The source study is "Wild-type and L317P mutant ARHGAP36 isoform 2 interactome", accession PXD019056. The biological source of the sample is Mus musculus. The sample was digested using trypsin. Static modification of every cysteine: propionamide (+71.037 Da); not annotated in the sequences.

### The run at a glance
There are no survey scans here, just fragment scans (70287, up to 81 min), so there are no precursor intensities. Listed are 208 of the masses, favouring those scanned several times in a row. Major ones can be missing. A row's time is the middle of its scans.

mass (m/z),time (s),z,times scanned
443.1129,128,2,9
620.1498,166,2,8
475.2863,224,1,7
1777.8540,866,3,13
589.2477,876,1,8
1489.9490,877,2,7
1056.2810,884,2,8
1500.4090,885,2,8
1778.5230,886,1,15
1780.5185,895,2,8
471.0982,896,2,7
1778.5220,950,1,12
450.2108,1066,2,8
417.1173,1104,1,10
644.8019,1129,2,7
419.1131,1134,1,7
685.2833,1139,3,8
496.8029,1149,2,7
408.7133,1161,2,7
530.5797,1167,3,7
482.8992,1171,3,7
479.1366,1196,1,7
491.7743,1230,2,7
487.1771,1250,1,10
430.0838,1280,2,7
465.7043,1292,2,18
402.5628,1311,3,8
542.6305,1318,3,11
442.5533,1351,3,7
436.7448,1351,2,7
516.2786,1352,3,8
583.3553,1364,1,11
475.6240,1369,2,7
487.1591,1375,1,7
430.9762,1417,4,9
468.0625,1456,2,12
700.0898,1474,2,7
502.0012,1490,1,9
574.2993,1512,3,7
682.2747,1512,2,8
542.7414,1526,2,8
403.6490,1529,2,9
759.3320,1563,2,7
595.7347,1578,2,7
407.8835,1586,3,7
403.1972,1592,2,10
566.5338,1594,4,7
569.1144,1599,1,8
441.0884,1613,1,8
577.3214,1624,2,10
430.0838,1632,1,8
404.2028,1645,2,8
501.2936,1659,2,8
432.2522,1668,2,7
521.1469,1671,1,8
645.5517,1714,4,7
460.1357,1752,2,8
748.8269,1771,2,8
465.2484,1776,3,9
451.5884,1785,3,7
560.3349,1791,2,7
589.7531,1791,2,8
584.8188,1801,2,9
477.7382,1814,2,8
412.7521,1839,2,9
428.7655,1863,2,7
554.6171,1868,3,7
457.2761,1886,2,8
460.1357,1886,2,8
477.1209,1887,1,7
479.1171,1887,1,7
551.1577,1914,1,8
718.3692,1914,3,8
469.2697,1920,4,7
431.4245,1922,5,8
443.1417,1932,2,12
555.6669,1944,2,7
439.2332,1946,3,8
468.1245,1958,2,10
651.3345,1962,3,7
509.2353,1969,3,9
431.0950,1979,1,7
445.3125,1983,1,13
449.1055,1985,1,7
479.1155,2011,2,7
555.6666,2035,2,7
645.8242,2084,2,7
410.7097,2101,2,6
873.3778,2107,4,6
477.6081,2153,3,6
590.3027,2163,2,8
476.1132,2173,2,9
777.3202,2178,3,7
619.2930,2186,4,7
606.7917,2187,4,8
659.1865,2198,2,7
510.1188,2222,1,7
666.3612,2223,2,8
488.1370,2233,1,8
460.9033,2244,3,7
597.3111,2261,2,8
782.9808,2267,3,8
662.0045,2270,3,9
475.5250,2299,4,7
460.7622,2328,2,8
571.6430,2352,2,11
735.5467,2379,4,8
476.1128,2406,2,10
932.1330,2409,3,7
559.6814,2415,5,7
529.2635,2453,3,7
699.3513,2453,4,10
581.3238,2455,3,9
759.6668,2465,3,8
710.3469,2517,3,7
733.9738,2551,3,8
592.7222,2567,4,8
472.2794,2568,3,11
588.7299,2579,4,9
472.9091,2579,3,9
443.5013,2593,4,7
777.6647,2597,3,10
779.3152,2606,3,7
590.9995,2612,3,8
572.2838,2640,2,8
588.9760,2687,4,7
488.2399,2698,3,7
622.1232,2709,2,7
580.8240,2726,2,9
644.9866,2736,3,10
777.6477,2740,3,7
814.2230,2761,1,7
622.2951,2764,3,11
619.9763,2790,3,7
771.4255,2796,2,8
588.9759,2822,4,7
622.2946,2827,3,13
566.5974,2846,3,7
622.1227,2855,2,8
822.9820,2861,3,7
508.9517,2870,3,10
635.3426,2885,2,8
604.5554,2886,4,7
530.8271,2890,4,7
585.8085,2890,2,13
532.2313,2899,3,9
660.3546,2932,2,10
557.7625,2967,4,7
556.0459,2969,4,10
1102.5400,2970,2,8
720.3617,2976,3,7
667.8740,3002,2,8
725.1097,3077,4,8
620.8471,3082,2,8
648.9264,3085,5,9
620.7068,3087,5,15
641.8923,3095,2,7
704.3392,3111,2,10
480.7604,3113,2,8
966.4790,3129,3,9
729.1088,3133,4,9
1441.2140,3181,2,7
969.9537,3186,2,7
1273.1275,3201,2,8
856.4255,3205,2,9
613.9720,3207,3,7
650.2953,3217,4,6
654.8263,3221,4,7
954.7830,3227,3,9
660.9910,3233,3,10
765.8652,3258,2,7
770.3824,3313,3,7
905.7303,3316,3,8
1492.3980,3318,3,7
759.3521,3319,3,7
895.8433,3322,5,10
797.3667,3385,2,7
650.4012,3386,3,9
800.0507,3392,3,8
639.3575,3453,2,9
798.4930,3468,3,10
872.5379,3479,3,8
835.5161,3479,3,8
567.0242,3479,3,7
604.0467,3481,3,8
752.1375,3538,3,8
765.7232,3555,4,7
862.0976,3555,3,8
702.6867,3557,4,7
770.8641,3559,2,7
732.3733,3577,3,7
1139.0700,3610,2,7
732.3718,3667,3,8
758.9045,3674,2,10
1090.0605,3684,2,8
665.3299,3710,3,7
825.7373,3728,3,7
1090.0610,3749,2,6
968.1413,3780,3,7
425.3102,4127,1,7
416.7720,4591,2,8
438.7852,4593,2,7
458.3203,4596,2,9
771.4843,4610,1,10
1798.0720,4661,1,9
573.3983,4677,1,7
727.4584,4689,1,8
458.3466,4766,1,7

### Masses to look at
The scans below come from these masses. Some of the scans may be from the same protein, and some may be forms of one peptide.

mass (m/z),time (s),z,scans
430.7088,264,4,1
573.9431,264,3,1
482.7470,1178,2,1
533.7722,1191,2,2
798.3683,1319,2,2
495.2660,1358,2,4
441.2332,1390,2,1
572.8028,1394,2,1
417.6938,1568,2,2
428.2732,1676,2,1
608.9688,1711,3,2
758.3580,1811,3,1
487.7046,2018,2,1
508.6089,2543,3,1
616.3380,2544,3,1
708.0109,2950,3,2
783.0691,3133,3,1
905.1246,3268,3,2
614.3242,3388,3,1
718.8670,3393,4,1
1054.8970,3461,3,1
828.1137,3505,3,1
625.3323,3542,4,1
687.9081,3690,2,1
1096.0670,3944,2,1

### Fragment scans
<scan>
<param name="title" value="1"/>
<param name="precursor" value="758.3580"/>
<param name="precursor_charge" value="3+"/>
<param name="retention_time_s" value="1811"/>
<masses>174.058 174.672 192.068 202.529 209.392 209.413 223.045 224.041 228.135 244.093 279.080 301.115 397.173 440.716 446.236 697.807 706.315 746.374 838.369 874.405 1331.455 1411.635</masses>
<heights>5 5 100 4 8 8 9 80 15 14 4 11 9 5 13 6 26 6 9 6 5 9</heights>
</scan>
Fragment matches: 446.236 y4 | 746.374 y7 | 1411.635 y12 | 706.315 y12 2+ | 838.369 y14 2+ | 228.135 b2 | 697.807 y12-NH3 2+ | 397.173 b4-NH3 | 301.115 internal NEG
Candidate peptides: {"INEGLAYTPECQHAQTPSSR": "good"}
From: Abnormal spindle-like microcephaly-associated protein homolog (Aspm, Q8CJ27)

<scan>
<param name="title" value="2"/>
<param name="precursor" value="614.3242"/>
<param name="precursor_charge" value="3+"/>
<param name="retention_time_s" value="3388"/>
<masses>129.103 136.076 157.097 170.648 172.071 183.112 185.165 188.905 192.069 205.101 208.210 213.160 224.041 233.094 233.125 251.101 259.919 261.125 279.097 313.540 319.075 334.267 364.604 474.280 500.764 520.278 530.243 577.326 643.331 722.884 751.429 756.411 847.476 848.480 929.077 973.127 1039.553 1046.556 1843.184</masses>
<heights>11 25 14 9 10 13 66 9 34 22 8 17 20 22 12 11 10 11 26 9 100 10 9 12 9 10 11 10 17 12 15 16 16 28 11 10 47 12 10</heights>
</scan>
Fragment matches: 530.243 y4 | 643.331 y5 | 756.411 y6 | 1039.553 y8 | 520.278 y8 2+ | 213.160 b2 | 185.165 a2
Candidate peptides: {"LVTMASAQPWLLHSMR": "good"}
From: General transcription factor 3C polypeptide 1 (Gtf3c1, Q8K284)

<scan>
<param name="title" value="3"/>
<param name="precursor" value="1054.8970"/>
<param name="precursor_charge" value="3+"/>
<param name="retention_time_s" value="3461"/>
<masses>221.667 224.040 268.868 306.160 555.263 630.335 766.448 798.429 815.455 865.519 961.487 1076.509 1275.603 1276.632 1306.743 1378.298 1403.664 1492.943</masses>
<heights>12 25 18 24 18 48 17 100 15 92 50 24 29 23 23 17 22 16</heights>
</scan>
Fragment matches: 306.160 y2 | 630.335 y5 | 798.429 y7 | 961.487 y8 | 1076.509 y9 | 1275.603 y11 | 1403.664 y12 | 766.448 b8 | 865.519 b9 | 815.455 b16-NH3 2+
Candidate peptides: {"RPVVGAVSVPELTNVQLQAQDYPAPNIMR": "good"}
From: Tyrosine-protein phosphatase non-receptor type 21 (Ptpn21, Q62136)

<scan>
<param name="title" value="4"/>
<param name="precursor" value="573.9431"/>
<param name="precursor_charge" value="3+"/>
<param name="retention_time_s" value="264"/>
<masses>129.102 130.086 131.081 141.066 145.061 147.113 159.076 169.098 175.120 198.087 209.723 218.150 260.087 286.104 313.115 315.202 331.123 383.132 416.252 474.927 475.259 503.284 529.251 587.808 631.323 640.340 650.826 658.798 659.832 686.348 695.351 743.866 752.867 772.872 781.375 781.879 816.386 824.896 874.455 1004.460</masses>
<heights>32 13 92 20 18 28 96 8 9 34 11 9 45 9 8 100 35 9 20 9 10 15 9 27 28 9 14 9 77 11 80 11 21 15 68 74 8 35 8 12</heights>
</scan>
Fragment matches: 147.113 y1 | 218.150 y2 | 315.202 y3 | 416.252 y4 | 503.284 y5 | 640.340 y6 | 874.455 y8 | 587.808 y11 2+ | 631.323 y12 2+ | 659.832 y13 2+ | 695.351 y14 2+ | 752.867 y15 2+ | 781.375 y16 2+ | 824.896 y17 2+ | 159.076 b2 | 331.123 b4 | 129.102 y1-H2O | 130.086 y1-NH3 | 650.826 y13-H2O 2+ | 686.348 y14-H2O 2+ | 743.866 y15-H2O 2+ | 772.872 y16-NH3 2+ | 816.386 y17-NH3 2+ | 141.066 b2-H2O | 198.087 b3-H2O | 313.115 b4-H2O | 131.081 a2 | 145.061 internal SG | 169.098 internal PA | 260.087 internal SGD | 781.879 y16 2+ isotope
Candidate peptides: {"ASGDAGSGSRPHHSTPAK": "firm"}
From: General transcription factor 3C polypeptide 1 (Gtf3c1, Q8K284)

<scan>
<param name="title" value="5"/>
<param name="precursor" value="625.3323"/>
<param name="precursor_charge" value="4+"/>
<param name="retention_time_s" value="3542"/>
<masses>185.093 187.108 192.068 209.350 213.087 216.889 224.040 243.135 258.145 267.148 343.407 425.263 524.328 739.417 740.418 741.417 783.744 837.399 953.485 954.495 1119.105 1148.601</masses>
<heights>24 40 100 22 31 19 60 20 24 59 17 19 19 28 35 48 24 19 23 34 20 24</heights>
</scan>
Fragment matches: 425.263 y3 | 524.328 y4 | 1148.601 y10 | 837.399 y14 2+ | 187.108 b2 | 258.145 b3
Candidate peptides: {"SVAVLELICDVHNPGQDLVIHR": "good"}
From: General transcription factor 3C polypeptide 4 (Gtf3c4, Q8BMQ2)

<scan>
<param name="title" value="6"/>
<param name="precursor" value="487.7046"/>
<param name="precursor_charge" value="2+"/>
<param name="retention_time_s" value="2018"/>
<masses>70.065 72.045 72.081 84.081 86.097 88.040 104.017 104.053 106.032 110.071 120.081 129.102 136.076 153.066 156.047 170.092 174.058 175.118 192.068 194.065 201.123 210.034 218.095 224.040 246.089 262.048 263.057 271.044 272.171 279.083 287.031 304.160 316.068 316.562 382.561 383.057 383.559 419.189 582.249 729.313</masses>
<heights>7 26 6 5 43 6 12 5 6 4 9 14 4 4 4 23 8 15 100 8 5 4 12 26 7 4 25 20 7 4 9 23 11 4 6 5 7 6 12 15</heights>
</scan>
Fragment matches: 175.118 y1 | 304.160 y2 | 419.189 y3 | 582.249 y4 | 729.313 y5 | 246.089 b2 | 218.095 a2 | 88.040 D immonium | 104.053 M immonium | 120.081 F immonium | 136.076 Y immonium
Candidate peptides: {"NMFYDER": "firm"}
From: Abnormal spindle-like microcephaly-associated protein homolog (Aspm, Q8CJ27)

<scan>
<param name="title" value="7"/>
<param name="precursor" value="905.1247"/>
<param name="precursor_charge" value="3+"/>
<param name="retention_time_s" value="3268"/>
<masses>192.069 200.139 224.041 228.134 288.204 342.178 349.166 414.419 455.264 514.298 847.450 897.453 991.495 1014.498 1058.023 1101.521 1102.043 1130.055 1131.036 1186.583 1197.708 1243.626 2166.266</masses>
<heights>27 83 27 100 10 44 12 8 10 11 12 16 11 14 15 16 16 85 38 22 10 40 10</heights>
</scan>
Fragment matches: 288.204 y2 | 514.298 y4 | 897.453 y15 2+ | 1014.498 y17 2+ | 1058.023 y18 2+ | 1130.055 y20 2+ | 1186.583 y21 2+ | 1243.626 y22 2+ | 228.134 b2 | 342.178 b3 | 455.264 b4 | 200.139 a2
Candidate peptides: {"NLNIGSSYAYSRPDALVYSQPEIR": "good"}
From: Tyrosine-protein phosphatase non-receptor type 21 (Ptpn21, Q62136)

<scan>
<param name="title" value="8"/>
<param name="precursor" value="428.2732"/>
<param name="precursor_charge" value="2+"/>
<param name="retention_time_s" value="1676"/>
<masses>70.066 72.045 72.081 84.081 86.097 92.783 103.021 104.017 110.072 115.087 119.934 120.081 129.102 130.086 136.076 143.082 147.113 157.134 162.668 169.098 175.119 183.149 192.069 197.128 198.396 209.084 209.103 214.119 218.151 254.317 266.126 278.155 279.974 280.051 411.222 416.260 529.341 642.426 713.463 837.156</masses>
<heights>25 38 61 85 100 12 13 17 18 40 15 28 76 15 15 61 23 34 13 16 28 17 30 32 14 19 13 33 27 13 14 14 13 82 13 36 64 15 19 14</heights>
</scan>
Fragment matches: 175.119 y1 | 416.260 y3 | 529.341 y4 | 642.426 y5 | 713.463 y6 | 143.082 b2 | 214.119 b3 | 115.087 a2 | 86.097 L/I immonium
Candidate peptides: {"AAAIIIQR": "firm"}
From: Abnormal spindle-like microcephaly-associated protein homolog (Aspm, Q8CJ27)

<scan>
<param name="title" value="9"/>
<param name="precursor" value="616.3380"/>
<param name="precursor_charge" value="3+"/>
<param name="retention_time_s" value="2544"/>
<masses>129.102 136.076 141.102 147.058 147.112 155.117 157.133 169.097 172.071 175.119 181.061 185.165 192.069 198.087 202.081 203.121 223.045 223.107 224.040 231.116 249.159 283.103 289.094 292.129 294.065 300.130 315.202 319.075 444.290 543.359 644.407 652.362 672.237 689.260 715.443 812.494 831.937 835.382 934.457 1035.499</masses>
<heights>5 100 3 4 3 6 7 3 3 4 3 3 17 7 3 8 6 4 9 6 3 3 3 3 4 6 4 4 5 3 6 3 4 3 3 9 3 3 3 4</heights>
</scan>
Fragment matches: 175.119 y1 | 444.290 y4 | 543.359 y5 | 644.407 y6 | 715.443 y7 | 812.494 y8 | 831.937 y15 2+ | 835.382 b7 | 934.457 b8 | 1035.499 b9 | 157.133 a2 | 141.102 internal PA-CO | 169.097 internal PA | 136.076 Y immonium
Candidate peptides: {"ALSYRDEVTPATVVVAR": "firm"}
From: Abnormal spindle-like microcephaly-associated protein homolog (Aspm, Q8CJ27)

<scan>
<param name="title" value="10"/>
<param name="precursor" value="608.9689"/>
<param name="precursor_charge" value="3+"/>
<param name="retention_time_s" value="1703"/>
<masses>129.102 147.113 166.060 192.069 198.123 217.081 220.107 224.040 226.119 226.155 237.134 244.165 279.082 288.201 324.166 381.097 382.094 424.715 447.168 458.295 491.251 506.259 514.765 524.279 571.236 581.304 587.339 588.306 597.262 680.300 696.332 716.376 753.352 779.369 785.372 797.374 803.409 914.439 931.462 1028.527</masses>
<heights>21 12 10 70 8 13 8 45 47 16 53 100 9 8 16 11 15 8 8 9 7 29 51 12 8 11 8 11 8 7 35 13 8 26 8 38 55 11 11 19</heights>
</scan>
Fragment matches: 147.113 y1 | 244.165 y2 | 458.295 y4 | 587.339 y5 | 716.376 y6 | 803.409 y7 | 931.462 y8 | 1028.527 y9 | 514.765 y9 2+ | 237.134 b2 | 324.166 b3 | 524.279 b5 | 581.304 b6 | 696.332 b7 | 797.374 b8 | 129.102 y1-H2O | 226.155 y2-H2O | 914.439 y8-NH3 | 506.259 y9-NH3 2+ | 779.369 b8-H2O | 198.123 internal PQ-CO | 217.081 internal DT | 226.119 internal PQ | 447.168 internal SEET | 571.236 internal PQSEE
Candidate peptides: {"VHSSLGDTPQSEETLPK": "firm"}
From: Histone-lysine N-methyltransferase EHMT2 (Ehmt2, Q9Z148)

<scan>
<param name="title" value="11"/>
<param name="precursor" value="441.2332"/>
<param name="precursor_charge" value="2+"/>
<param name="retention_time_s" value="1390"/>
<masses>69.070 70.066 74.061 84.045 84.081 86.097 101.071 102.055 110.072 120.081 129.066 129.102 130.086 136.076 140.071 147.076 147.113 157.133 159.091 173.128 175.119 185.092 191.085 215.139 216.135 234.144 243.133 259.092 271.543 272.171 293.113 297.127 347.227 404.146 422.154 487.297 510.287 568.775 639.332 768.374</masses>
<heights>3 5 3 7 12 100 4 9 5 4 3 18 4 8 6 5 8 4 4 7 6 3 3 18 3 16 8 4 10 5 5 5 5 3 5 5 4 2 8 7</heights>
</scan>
Fragment matches: 147.113 y1 | 234.144 y2 | 347.227 y3 | 510.287 y4 | 639.332 y5 | 768.374 y6 | 243.133 b2 | 129.102 y1-H2O | 130.086 y1-NH3 | 216.135 y2-H2O | 215.139 a2 | 259.092 internal EE | 293.113 internal EY | 404.146 internal EEY-H2O | 422.154 internal EEY | 84.045 E-H2O immonium | 84.081 K-NH3 immonium | 86.097 L/I immonium | 102.055 E immonium | 136.076 Y immonium
Candidate peptides: {"IEEYISK": "firm"}
From: U4/U6 small nuclear ribonucleoprotein Prp31 (Prpf31, Q8CCF0)

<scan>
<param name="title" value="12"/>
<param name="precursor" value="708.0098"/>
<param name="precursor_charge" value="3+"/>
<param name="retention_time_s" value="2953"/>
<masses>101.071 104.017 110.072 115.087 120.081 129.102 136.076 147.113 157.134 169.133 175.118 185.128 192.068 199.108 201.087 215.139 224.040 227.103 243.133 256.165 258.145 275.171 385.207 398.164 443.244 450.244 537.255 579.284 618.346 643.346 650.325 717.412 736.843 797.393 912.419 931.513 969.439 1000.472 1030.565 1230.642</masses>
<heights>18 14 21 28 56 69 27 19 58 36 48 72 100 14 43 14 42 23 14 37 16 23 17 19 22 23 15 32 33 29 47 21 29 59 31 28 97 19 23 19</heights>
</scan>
Fragment matches: 175.118 y1 | 450.244 y3 | 579.284 y4 | 650.325 y5 | 797.393 y6 | 912.419 y7 | 969.439 y8 | 643.346 b6 | 736.843 b14 2+ | 398.164 internal PEGN | 101.071 Q immonium | 120.081 F immonium
Candidate peptides: {"LSKNEAPEGNLGDFAEFQR": "good"}
From: General transcription factor 3C polypeptide 4 (Gtf3c4, Q8BMQ2)

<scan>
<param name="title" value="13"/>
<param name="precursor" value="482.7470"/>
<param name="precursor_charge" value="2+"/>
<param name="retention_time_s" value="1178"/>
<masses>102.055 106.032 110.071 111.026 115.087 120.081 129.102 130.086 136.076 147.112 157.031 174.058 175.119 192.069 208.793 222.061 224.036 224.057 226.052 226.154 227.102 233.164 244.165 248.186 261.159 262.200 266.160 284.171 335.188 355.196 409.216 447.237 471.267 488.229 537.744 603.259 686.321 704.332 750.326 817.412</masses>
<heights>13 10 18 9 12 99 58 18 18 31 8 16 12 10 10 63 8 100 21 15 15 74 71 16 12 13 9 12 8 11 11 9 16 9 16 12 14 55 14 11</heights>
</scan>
Fragment matches: 147.112 y1 | 284.171 y2 | 447.237 y3 | 704.332 y5 | 817.412 y6 | 409.216 y6 2+ | 261.159 b2 | 129.102 y1-H2O | 130.086 y1-NH3 | 266.160 y2-H2O | 686.321 y5-H2O | 233.164 a2 | 102.055 E immonium | 110.071 H immonium | 120.081 F immonium | 136.076 Y immonium
Candidate peptides: {"FIEQYHK": "firm"}
From: Abnormal spindle-like microcephaly-associated protein homolog (Aspm, Q8CJ27)

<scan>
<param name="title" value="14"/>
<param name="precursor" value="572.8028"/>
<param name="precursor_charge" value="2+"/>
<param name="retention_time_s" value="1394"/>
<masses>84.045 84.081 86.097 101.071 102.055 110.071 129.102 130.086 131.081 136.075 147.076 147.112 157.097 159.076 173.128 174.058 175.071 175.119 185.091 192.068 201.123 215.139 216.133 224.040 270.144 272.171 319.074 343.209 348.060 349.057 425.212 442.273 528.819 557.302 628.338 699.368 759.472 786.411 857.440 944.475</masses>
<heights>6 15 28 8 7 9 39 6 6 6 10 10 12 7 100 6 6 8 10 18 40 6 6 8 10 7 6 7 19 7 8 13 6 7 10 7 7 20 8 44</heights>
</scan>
Fragment matches: 175.119 y1 | 272.171 y2 | 343.209 y3 | 442.273 y4 | 557.302 y5 | 628.338 y6 | 699.368 y7 | 786.411 y8 | 857.440 y9 | 944.475 y10 | 201.123 b2 | 270.144 b3-H2O | 173.128 a2 | 131.081 internal SA-CO | 159.076 internal SA
Candidate peptides: {"TVSASAADVAPR": "firm"}
From: Tyrosine-protein phosphatase non-receptor type 21 (Ptpn21, Q62136)

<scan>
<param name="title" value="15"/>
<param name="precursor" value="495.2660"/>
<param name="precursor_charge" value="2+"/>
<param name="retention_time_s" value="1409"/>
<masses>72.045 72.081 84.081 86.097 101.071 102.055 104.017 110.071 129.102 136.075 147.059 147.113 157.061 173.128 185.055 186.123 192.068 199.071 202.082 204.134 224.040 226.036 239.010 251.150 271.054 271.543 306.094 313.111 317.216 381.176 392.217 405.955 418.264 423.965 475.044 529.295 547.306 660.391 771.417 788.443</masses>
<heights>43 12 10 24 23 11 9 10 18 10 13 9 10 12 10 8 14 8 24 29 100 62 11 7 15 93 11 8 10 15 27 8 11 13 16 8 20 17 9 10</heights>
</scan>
Fragment matches: 147.113 y1 | 204.134 y2 | 317.216 y3 | 418.264 y4 | 547.306 y5 | 660.391 y6 | 788.443 y7 | 202.082 b2 | 129.102 y1-H2O | 186.123 y2-H2O | 529.295 y5-H2O | 771.417 y7-NH3 | 185.055 b2-NH3 | 313.111 b3-NH3 | 84.081 K-NH3 immonium | 86.097 L/I immonium | 101.071 Q immonium | 102.055 E immonium
Candidate peptides: {"SNQIETLGK": "firm"}
From: General transcription factor 3C polypeptide 1 (Gtf3c1, Q8K284)

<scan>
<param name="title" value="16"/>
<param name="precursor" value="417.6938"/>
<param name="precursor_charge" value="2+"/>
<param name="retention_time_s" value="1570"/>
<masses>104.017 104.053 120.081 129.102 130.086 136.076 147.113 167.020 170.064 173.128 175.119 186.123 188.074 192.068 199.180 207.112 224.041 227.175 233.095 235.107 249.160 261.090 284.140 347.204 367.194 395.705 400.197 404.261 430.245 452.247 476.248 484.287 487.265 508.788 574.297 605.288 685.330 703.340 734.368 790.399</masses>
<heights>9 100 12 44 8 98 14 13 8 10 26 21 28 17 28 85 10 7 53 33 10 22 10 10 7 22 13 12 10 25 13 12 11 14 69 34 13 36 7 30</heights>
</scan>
Fragment matches: 147.113 y1 | 430.245 y3 | 487.265 y4 | 574.297 y5 | 703.340 y6 | 261.090 b2 | 129.102 y1-H2O | 130.086 y1-NH3 | 685.330 y6-H2O | 233.095 a2 | 104.053 M immonium
Candidate peptides: {"MESGPWK": "firm"}
From: Small ribosomal subunit protein mS39 (Ptcd3, Q14C51)
Probable co-eluting peptide: AYLLGKEEATR (3+), giving 175.119 y1 | 235.107 b2 | 347.204 y3 | 476.248 y4 | 605.288 y5 | 790.399 y7

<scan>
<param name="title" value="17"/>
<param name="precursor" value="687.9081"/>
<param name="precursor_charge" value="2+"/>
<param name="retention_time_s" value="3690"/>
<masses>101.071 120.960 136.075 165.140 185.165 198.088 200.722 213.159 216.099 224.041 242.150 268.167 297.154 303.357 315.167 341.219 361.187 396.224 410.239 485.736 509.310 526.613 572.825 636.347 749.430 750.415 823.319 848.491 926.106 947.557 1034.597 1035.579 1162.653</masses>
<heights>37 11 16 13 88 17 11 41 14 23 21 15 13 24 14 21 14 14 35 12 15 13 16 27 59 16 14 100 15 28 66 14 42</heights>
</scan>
Fragment matches: 636.347 y5 | 749.430 y6 | 848.491 y7 | 947.557 y8 | 1034.597 y9 | 1162.653 y10 | 213.159 b2 | 341.219 b3 | 572.825 y10-H2O 2+ | 410.239 b4-H2O | 509.310 b5-H2O | 185.165 a2 | 198.088 internal QS-H2O | 216.099 internal QS | 242.150 internal IQ | 297.154 internal QSV-H2O | 315.167 internal QSV | 101.071 Q immonium
Candidate peptides: {"VIQSVVLNFLSR": "firm"}
From: Abnormal spindle-like microcephaly-associated protein homolog (Aspm, Q8CJ27)

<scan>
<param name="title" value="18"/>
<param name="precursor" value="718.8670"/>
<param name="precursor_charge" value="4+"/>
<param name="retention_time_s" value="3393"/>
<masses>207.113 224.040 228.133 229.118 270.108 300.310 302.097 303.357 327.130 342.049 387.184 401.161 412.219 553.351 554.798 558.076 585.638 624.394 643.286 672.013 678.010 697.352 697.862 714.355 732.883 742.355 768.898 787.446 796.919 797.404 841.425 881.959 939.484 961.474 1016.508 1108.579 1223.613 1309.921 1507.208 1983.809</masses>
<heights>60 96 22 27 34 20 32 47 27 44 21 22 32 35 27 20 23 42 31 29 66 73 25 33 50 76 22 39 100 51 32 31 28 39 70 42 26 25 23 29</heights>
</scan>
Fragment matches: 553.351 y4 | 624.394 y5 | 787.446 y6 | 1108.579 y9 | 554.798 y9 2+ | 1223.613 y10 | 697.352 y12 2+ | 732.883 y13 2+ | 796.919 y15 2+ | 881.959 y17 2+ | 939.484 y18 2+ | 1016.508 y20 2+ | 678.010 y20 3+ | 229.118 b2 | 742.355 b7 | 841.425 b8 | 714.355 parent-H2O 4+ | 228.133 internal GLG | 270.108 internal PGD | 302.097 internal DEG | 327.130 internal PGDG | 401.161 internal VDEG
Candidate peptides: {"EVVDEGLVPGDGLGAAGLDSSFYAHLKR": "good"}
From: General transcription factor 3C polypeptide 1 (Gtf3c1, Q8K284)

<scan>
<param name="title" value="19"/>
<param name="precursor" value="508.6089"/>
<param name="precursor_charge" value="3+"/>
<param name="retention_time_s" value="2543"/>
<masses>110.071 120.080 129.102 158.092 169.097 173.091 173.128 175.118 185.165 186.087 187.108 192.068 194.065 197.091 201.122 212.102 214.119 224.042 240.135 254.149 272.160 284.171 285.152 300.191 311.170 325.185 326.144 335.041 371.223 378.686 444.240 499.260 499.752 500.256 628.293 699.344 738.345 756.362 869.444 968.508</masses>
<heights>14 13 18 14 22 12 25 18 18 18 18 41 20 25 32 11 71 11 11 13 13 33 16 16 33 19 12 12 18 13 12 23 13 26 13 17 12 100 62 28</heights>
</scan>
Fragment matches: 284.171 y2 | 499.260 y4 | 628.293 y5 | 699.344 y6 | 756.362 y7 | 378.686 y7 2+ | 869.444 y8 | 968.508 y9 | 214.119 b2 | 285.152 b3 | 129.102 y1-H2O | 738.345 y7-H2O | 197.091 b2-NH3 | 158.092 internal NA-CO | 173.128 internal SL-CO | 186.087 internal NA | 201.122 internal SL | 254.149 internal ASL-H2O | 272.160 internal ASL | 300.191 internal SLV | 110.071 H immonium
Candidate peptides: {"VNAASLVLGAESQHK": "firm"}
From: Abnormal spindle-like microcephaly-associated protein homolog (Aspm, Q8CJ27)

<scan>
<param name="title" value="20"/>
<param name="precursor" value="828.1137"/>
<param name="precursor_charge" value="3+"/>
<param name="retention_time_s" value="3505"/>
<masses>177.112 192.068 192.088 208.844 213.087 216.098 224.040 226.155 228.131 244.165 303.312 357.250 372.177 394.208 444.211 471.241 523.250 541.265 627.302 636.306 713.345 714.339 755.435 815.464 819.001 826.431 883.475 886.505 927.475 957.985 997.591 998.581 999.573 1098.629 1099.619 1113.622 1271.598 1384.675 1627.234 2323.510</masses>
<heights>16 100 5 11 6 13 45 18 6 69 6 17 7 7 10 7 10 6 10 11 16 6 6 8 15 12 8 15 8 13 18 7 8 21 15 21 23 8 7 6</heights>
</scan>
Fragment matches: 244.165 y2 | 357.250 y3 | 997.591 y9 | 1098.629 y10 | 883.475 b9 | 1271.598 b13 | 636.306 b13 2+ | 1384.675 b14 | 226.155 y2-H2O | 541.265 b6-H2O | 627.302 b13-H2O 2+ | 471.241 internal EEIV
Candidate peptides: {"AGTESLPKVEGSDITGIEEIVIPK": "good"}
From: Small ribosomal subunit protein mS39 (Ptcd3, Q14C51)

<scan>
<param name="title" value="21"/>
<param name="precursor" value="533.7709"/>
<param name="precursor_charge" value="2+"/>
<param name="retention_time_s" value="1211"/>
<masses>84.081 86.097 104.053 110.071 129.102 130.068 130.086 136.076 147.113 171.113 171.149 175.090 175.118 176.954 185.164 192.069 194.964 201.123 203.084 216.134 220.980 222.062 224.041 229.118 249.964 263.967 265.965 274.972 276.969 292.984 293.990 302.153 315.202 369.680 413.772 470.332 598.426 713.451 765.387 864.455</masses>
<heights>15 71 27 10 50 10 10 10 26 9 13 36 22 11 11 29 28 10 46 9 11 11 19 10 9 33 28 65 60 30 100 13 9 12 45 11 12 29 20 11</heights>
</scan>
Fragment matches: 147.113 y1 | 765.387 y6 | 864.455 y7 | 203.084 b2 | 302.153 b3 | 129.102 y1-H2O | 130.086 y1-NH3 | 175.090 a2 | 84.081 K-NH3 immonium | 104.053 M immonium | 136.076 Y immonium
Candidate peptides: {"MAVAQQQYK": "good"}
From: Abnormal spindle-like microcephaly-associated protein homolog (Aspm, Q8CJ27)

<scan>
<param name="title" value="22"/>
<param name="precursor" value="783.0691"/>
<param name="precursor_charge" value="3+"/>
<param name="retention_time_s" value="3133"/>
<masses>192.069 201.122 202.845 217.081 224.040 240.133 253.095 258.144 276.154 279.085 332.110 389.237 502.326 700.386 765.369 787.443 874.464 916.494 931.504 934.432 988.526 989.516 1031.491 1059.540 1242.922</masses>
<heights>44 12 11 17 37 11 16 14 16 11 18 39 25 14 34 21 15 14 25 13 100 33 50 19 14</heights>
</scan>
Fragment matches: 276.154 y2 | 389.237 y3 | 502.326 y4 | 787.443 y7 | 931.504 y9 | 988.526 y10 | 700.386 b7 | 1031.491 b10 | 258.144 y2-H2O | 201.122 internal SL | 217.081 internal SE
Candidate peptides: {"KLNSGSLSEDLGSAGGSGDIILEK": "good"}
From: Histone-lysine N-methyltransferase EHMT2 (Ehmt2, Q9Z148)

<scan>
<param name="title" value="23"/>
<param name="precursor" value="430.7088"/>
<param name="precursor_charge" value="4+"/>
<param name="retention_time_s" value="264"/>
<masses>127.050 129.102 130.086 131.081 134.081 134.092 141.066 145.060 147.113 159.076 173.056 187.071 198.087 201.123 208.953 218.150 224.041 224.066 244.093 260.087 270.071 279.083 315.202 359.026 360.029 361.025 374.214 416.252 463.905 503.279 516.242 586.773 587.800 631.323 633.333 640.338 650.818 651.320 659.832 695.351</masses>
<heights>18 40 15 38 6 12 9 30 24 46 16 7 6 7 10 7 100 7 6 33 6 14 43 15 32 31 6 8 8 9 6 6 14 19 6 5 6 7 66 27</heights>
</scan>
The same neutral mass as scan 4, at another charge and at about the same time. Shared peaks include that scan's y3, y4, y5, y6, y11 2+, y12 2+, y13 2+ and y14 2+.
Fragment matches: 147.113 y1 | 218.150 y2 | 315.202 y3 | 416.252 y4 | 503.279 y5 | 640.338 y6 | 587.800 y11 2+ | 631.323 y12 2+ | 659.832 y13 2+ | 695.351 y14 2+ | 463.905 y14 3+ | 159.076 b2 | 129.102 y1-H2O | 130.086 y1-NH3 | 201.123 y2-NH3 | 651.320 y13-NH3 2+ | 141.066 b2-H2O | 198.087 b3-H2O | 131.081 a2 | 127.050 internal SG-H2O | 145.060 internal SG | 173.056 internal GD | 187.071 internal DA | 244.093 internal GDA | 260.087 internal SGD
Candidate peptides: {"ASGDAGSGSRPHHSTPAK": "firm"}
From: General transcription factor 3C polypeptide 1 (Gtf3c1, Q8K284)

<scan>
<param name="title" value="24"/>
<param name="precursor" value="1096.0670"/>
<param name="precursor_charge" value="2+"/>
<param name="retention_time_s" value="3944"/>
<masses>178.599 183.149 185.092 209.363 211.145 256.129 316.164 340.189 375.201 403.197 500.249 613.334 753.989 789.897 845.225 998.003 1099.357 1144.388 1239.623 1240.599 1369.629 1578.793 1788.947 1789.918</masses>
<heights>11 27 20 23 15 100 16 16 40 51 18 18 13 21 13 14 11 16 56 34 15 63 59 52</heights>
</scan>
Fragment matches: 1239.623 y9 | 1578.793 y12 | 789.897 y12 2+ | 185.092 b2 | 256.129 b3 | 403.197 b4 | 500.249 b5 | 613.334 b6 | 375.201 a4 | 183.149 internal PL-CO | 211.145 internal PL | 316.164 internal PAF | 340.189 internal PLE
Candidate peptides: {"SPAFPLPLEPYTQEFLWR": "good"}
From: General transcription factor 3C polypeptide 1 (Gtf3c1, Q8K284)

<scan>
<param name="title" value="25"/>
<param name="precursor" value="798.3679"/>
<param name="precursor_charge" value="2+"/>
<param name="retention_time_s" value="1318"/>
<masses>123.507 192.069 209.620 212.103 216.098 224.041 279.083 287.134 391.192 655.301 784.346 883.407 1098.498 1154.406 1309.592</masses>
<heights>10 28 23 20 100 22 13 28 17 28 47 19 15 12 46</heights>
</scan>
Fragment matches: 391.192 y3 | 784.346 y6 | 883.407 y7 | 1098.498 y9 | 1309.592 y11 | 655.301 y11 2+ | 216.098 b2 | 287.134 b3 | 212.103 internal PN
Candidate peptides: {"SQAPNNTVTYESER": "good"}
From: E3 ubiquitin-protein ligase RLIM (Rlim, Q9WTV7)

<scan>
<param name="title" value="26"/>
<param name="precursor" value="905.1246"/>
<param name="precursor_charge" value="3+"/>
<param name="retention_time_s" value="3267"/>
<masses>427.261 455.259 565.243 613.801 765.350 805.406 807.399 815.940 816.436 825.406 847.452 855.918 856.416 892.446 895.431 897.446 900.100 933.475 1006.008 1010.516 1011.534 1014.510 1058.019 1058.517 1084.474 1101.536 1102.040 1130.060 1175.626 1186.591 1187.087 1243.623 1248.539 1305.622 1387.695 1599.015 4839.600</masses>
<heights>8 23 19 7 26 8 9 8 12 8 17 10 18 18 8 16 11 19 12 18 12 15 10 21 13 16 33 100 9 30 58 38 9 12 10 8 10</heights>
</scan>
The same precursor as scan 7 and at about the same time. Recurring here: that scan's b4, y15 2+, y17 2+, y18 2+, y20 2+, y21 2+ and y22 2+.
Fragment matches: 892.446 y7 | 1175.626 y10 | 1387.695 y12 | 815.940 y14 2+ | 897.446 y15 2+ | 1014.510 y17 2+ | 1058.019 y18 2+ | 1101.536 y19 2+ | 1130.060 y20 2+ | 1186.591 y21 2+ | 1243.623 y22 2+ | 455.259 b4 | 807.399 y14-NH3 2+ | 1006.008 y17-NH3 2+ | 427.261 a4 | 816.436 y14 2+ isotope | 1058.517 y18 2+ isotope | 1102.040 y19 2+ isotope | 1187.087 y21 2+ isotope
Candidate peptides: {"NLNIGSSYAYSRPDALVYSQPEIR": "good"}
From: Tyrosine-protein phosphatase non-receptor type 21 (Ptpn21, Q62136)

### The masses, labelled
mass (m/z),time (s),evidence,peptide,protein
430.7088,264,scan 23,ASGDAGSGSRPHHSTPAK,Gtf3c1
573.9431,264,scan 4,ASGDAGSGSRPHHSTPAK,Gtf3c1
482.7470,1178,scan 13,FIEQYHK,Aspm
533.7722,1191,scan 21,MAVAQQQYK,Aspm
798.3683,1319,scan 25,SQAPNNTVTYESER,Rlim
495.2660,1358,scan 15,SNQIETLGK,Gtf3c1
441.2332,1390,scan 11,IEEYISK,Prpf31
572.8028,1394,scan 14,TVSASAADVAPR,Ptpn21
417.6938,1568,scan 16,MESGPWK,Ptcd3
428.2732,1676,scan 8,AAAIIIQR,Aspm
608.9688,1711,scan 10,VHSSLGDTPQSEETLPK,Ehmt2
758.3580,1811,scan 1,INEGLAYTPECQHAQTPSSR,Aspm
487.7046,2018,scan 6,NMFYDER,Aspm
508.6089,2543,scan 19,VNAASLVLGAESQHK,Aspm
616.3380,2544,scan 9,ALSYRDEVTPATVVVAR,Aspm
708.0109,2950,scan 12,LSKNEAPEGNLGDFAEFQR,Gtf3c4
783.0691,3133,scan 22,KLNSGSLSEDLGSAGGSGDIILEK,Ehmt2
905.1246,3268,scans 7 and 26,NLNIGSSYAYSRPDALVYSQPEIR,Ptpn21
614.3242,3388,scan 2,LVTMASAQPWLLHSMR,Gtf3c1
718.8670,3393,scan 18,EVVDEGLVPGDGLGAAGLDSSFYAHLKR,Gtf3c1
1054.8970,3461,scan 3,RPVVGAVSVPELTNVQLQAQDYPAPNIMR,Ptpn21
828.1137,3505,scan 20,AGTESLPKVEGSDITGIEEIVIPK,Ptcd3
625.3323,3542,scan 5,SVAVLELICDVHNPGQDLVIHR,Gtf3c4
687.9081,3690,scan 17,VIQSVVLNFLSR,Aspm
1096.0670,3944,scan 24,SPAFPLPLEPYTQEFLWR,Gtf3c1

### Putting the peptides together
- Scans 1, 6, 8, 9, 13, 17, 19 and 21: 8 peptides of Abnormal spindle-like microcephaly-associated protein homolog (Aspm, Q8CJ27). These scans cover residues 401-420, 525-541, 656-662, 693-707, 1266-1277, 1878-1886, 2650-2657 and 2805-2811 of its 3122 residues.
- Scans 2, 4, 15, 18, 23 and 24: 5 peptides of General transcription factor 3C polypeptide 1 (Gtf3c1, Q8K284). These scans cover residues 32-49, 270-278, 505-522, 1097-1124 and 1800-1815 of its 2101 residues.
- Scans 3, 7, 14 and 26: 3 peptides of Tyrosine-protein phosphatase non-receptor type 21 (Ptpn21, Q62136). These scans cover residues 474-497, 531-559 and 656-667 of its 1176 residues.
- Scans 5 and 12: 2 peptides of General transcription factor 3C polypeptide 4 (Gtf3c4, Q8BMQ2). These scans cover residues 81-102 and 219-237 of its 817 residues.
- Scans 10 and 22: 2 peptides of Histone-lysine N-methyltransferase EHMT2 (Ehmt2, Q9Z148). These scans cover residues 94-110 and 282-305 of its 1263 residues.
- Scans 16 and 20: 2 peptides of Small ribosomal subunit protein mS39 (Ptcd3, Q14C51). These scans cover residues 39-62 and 232-238 of its 685 residues.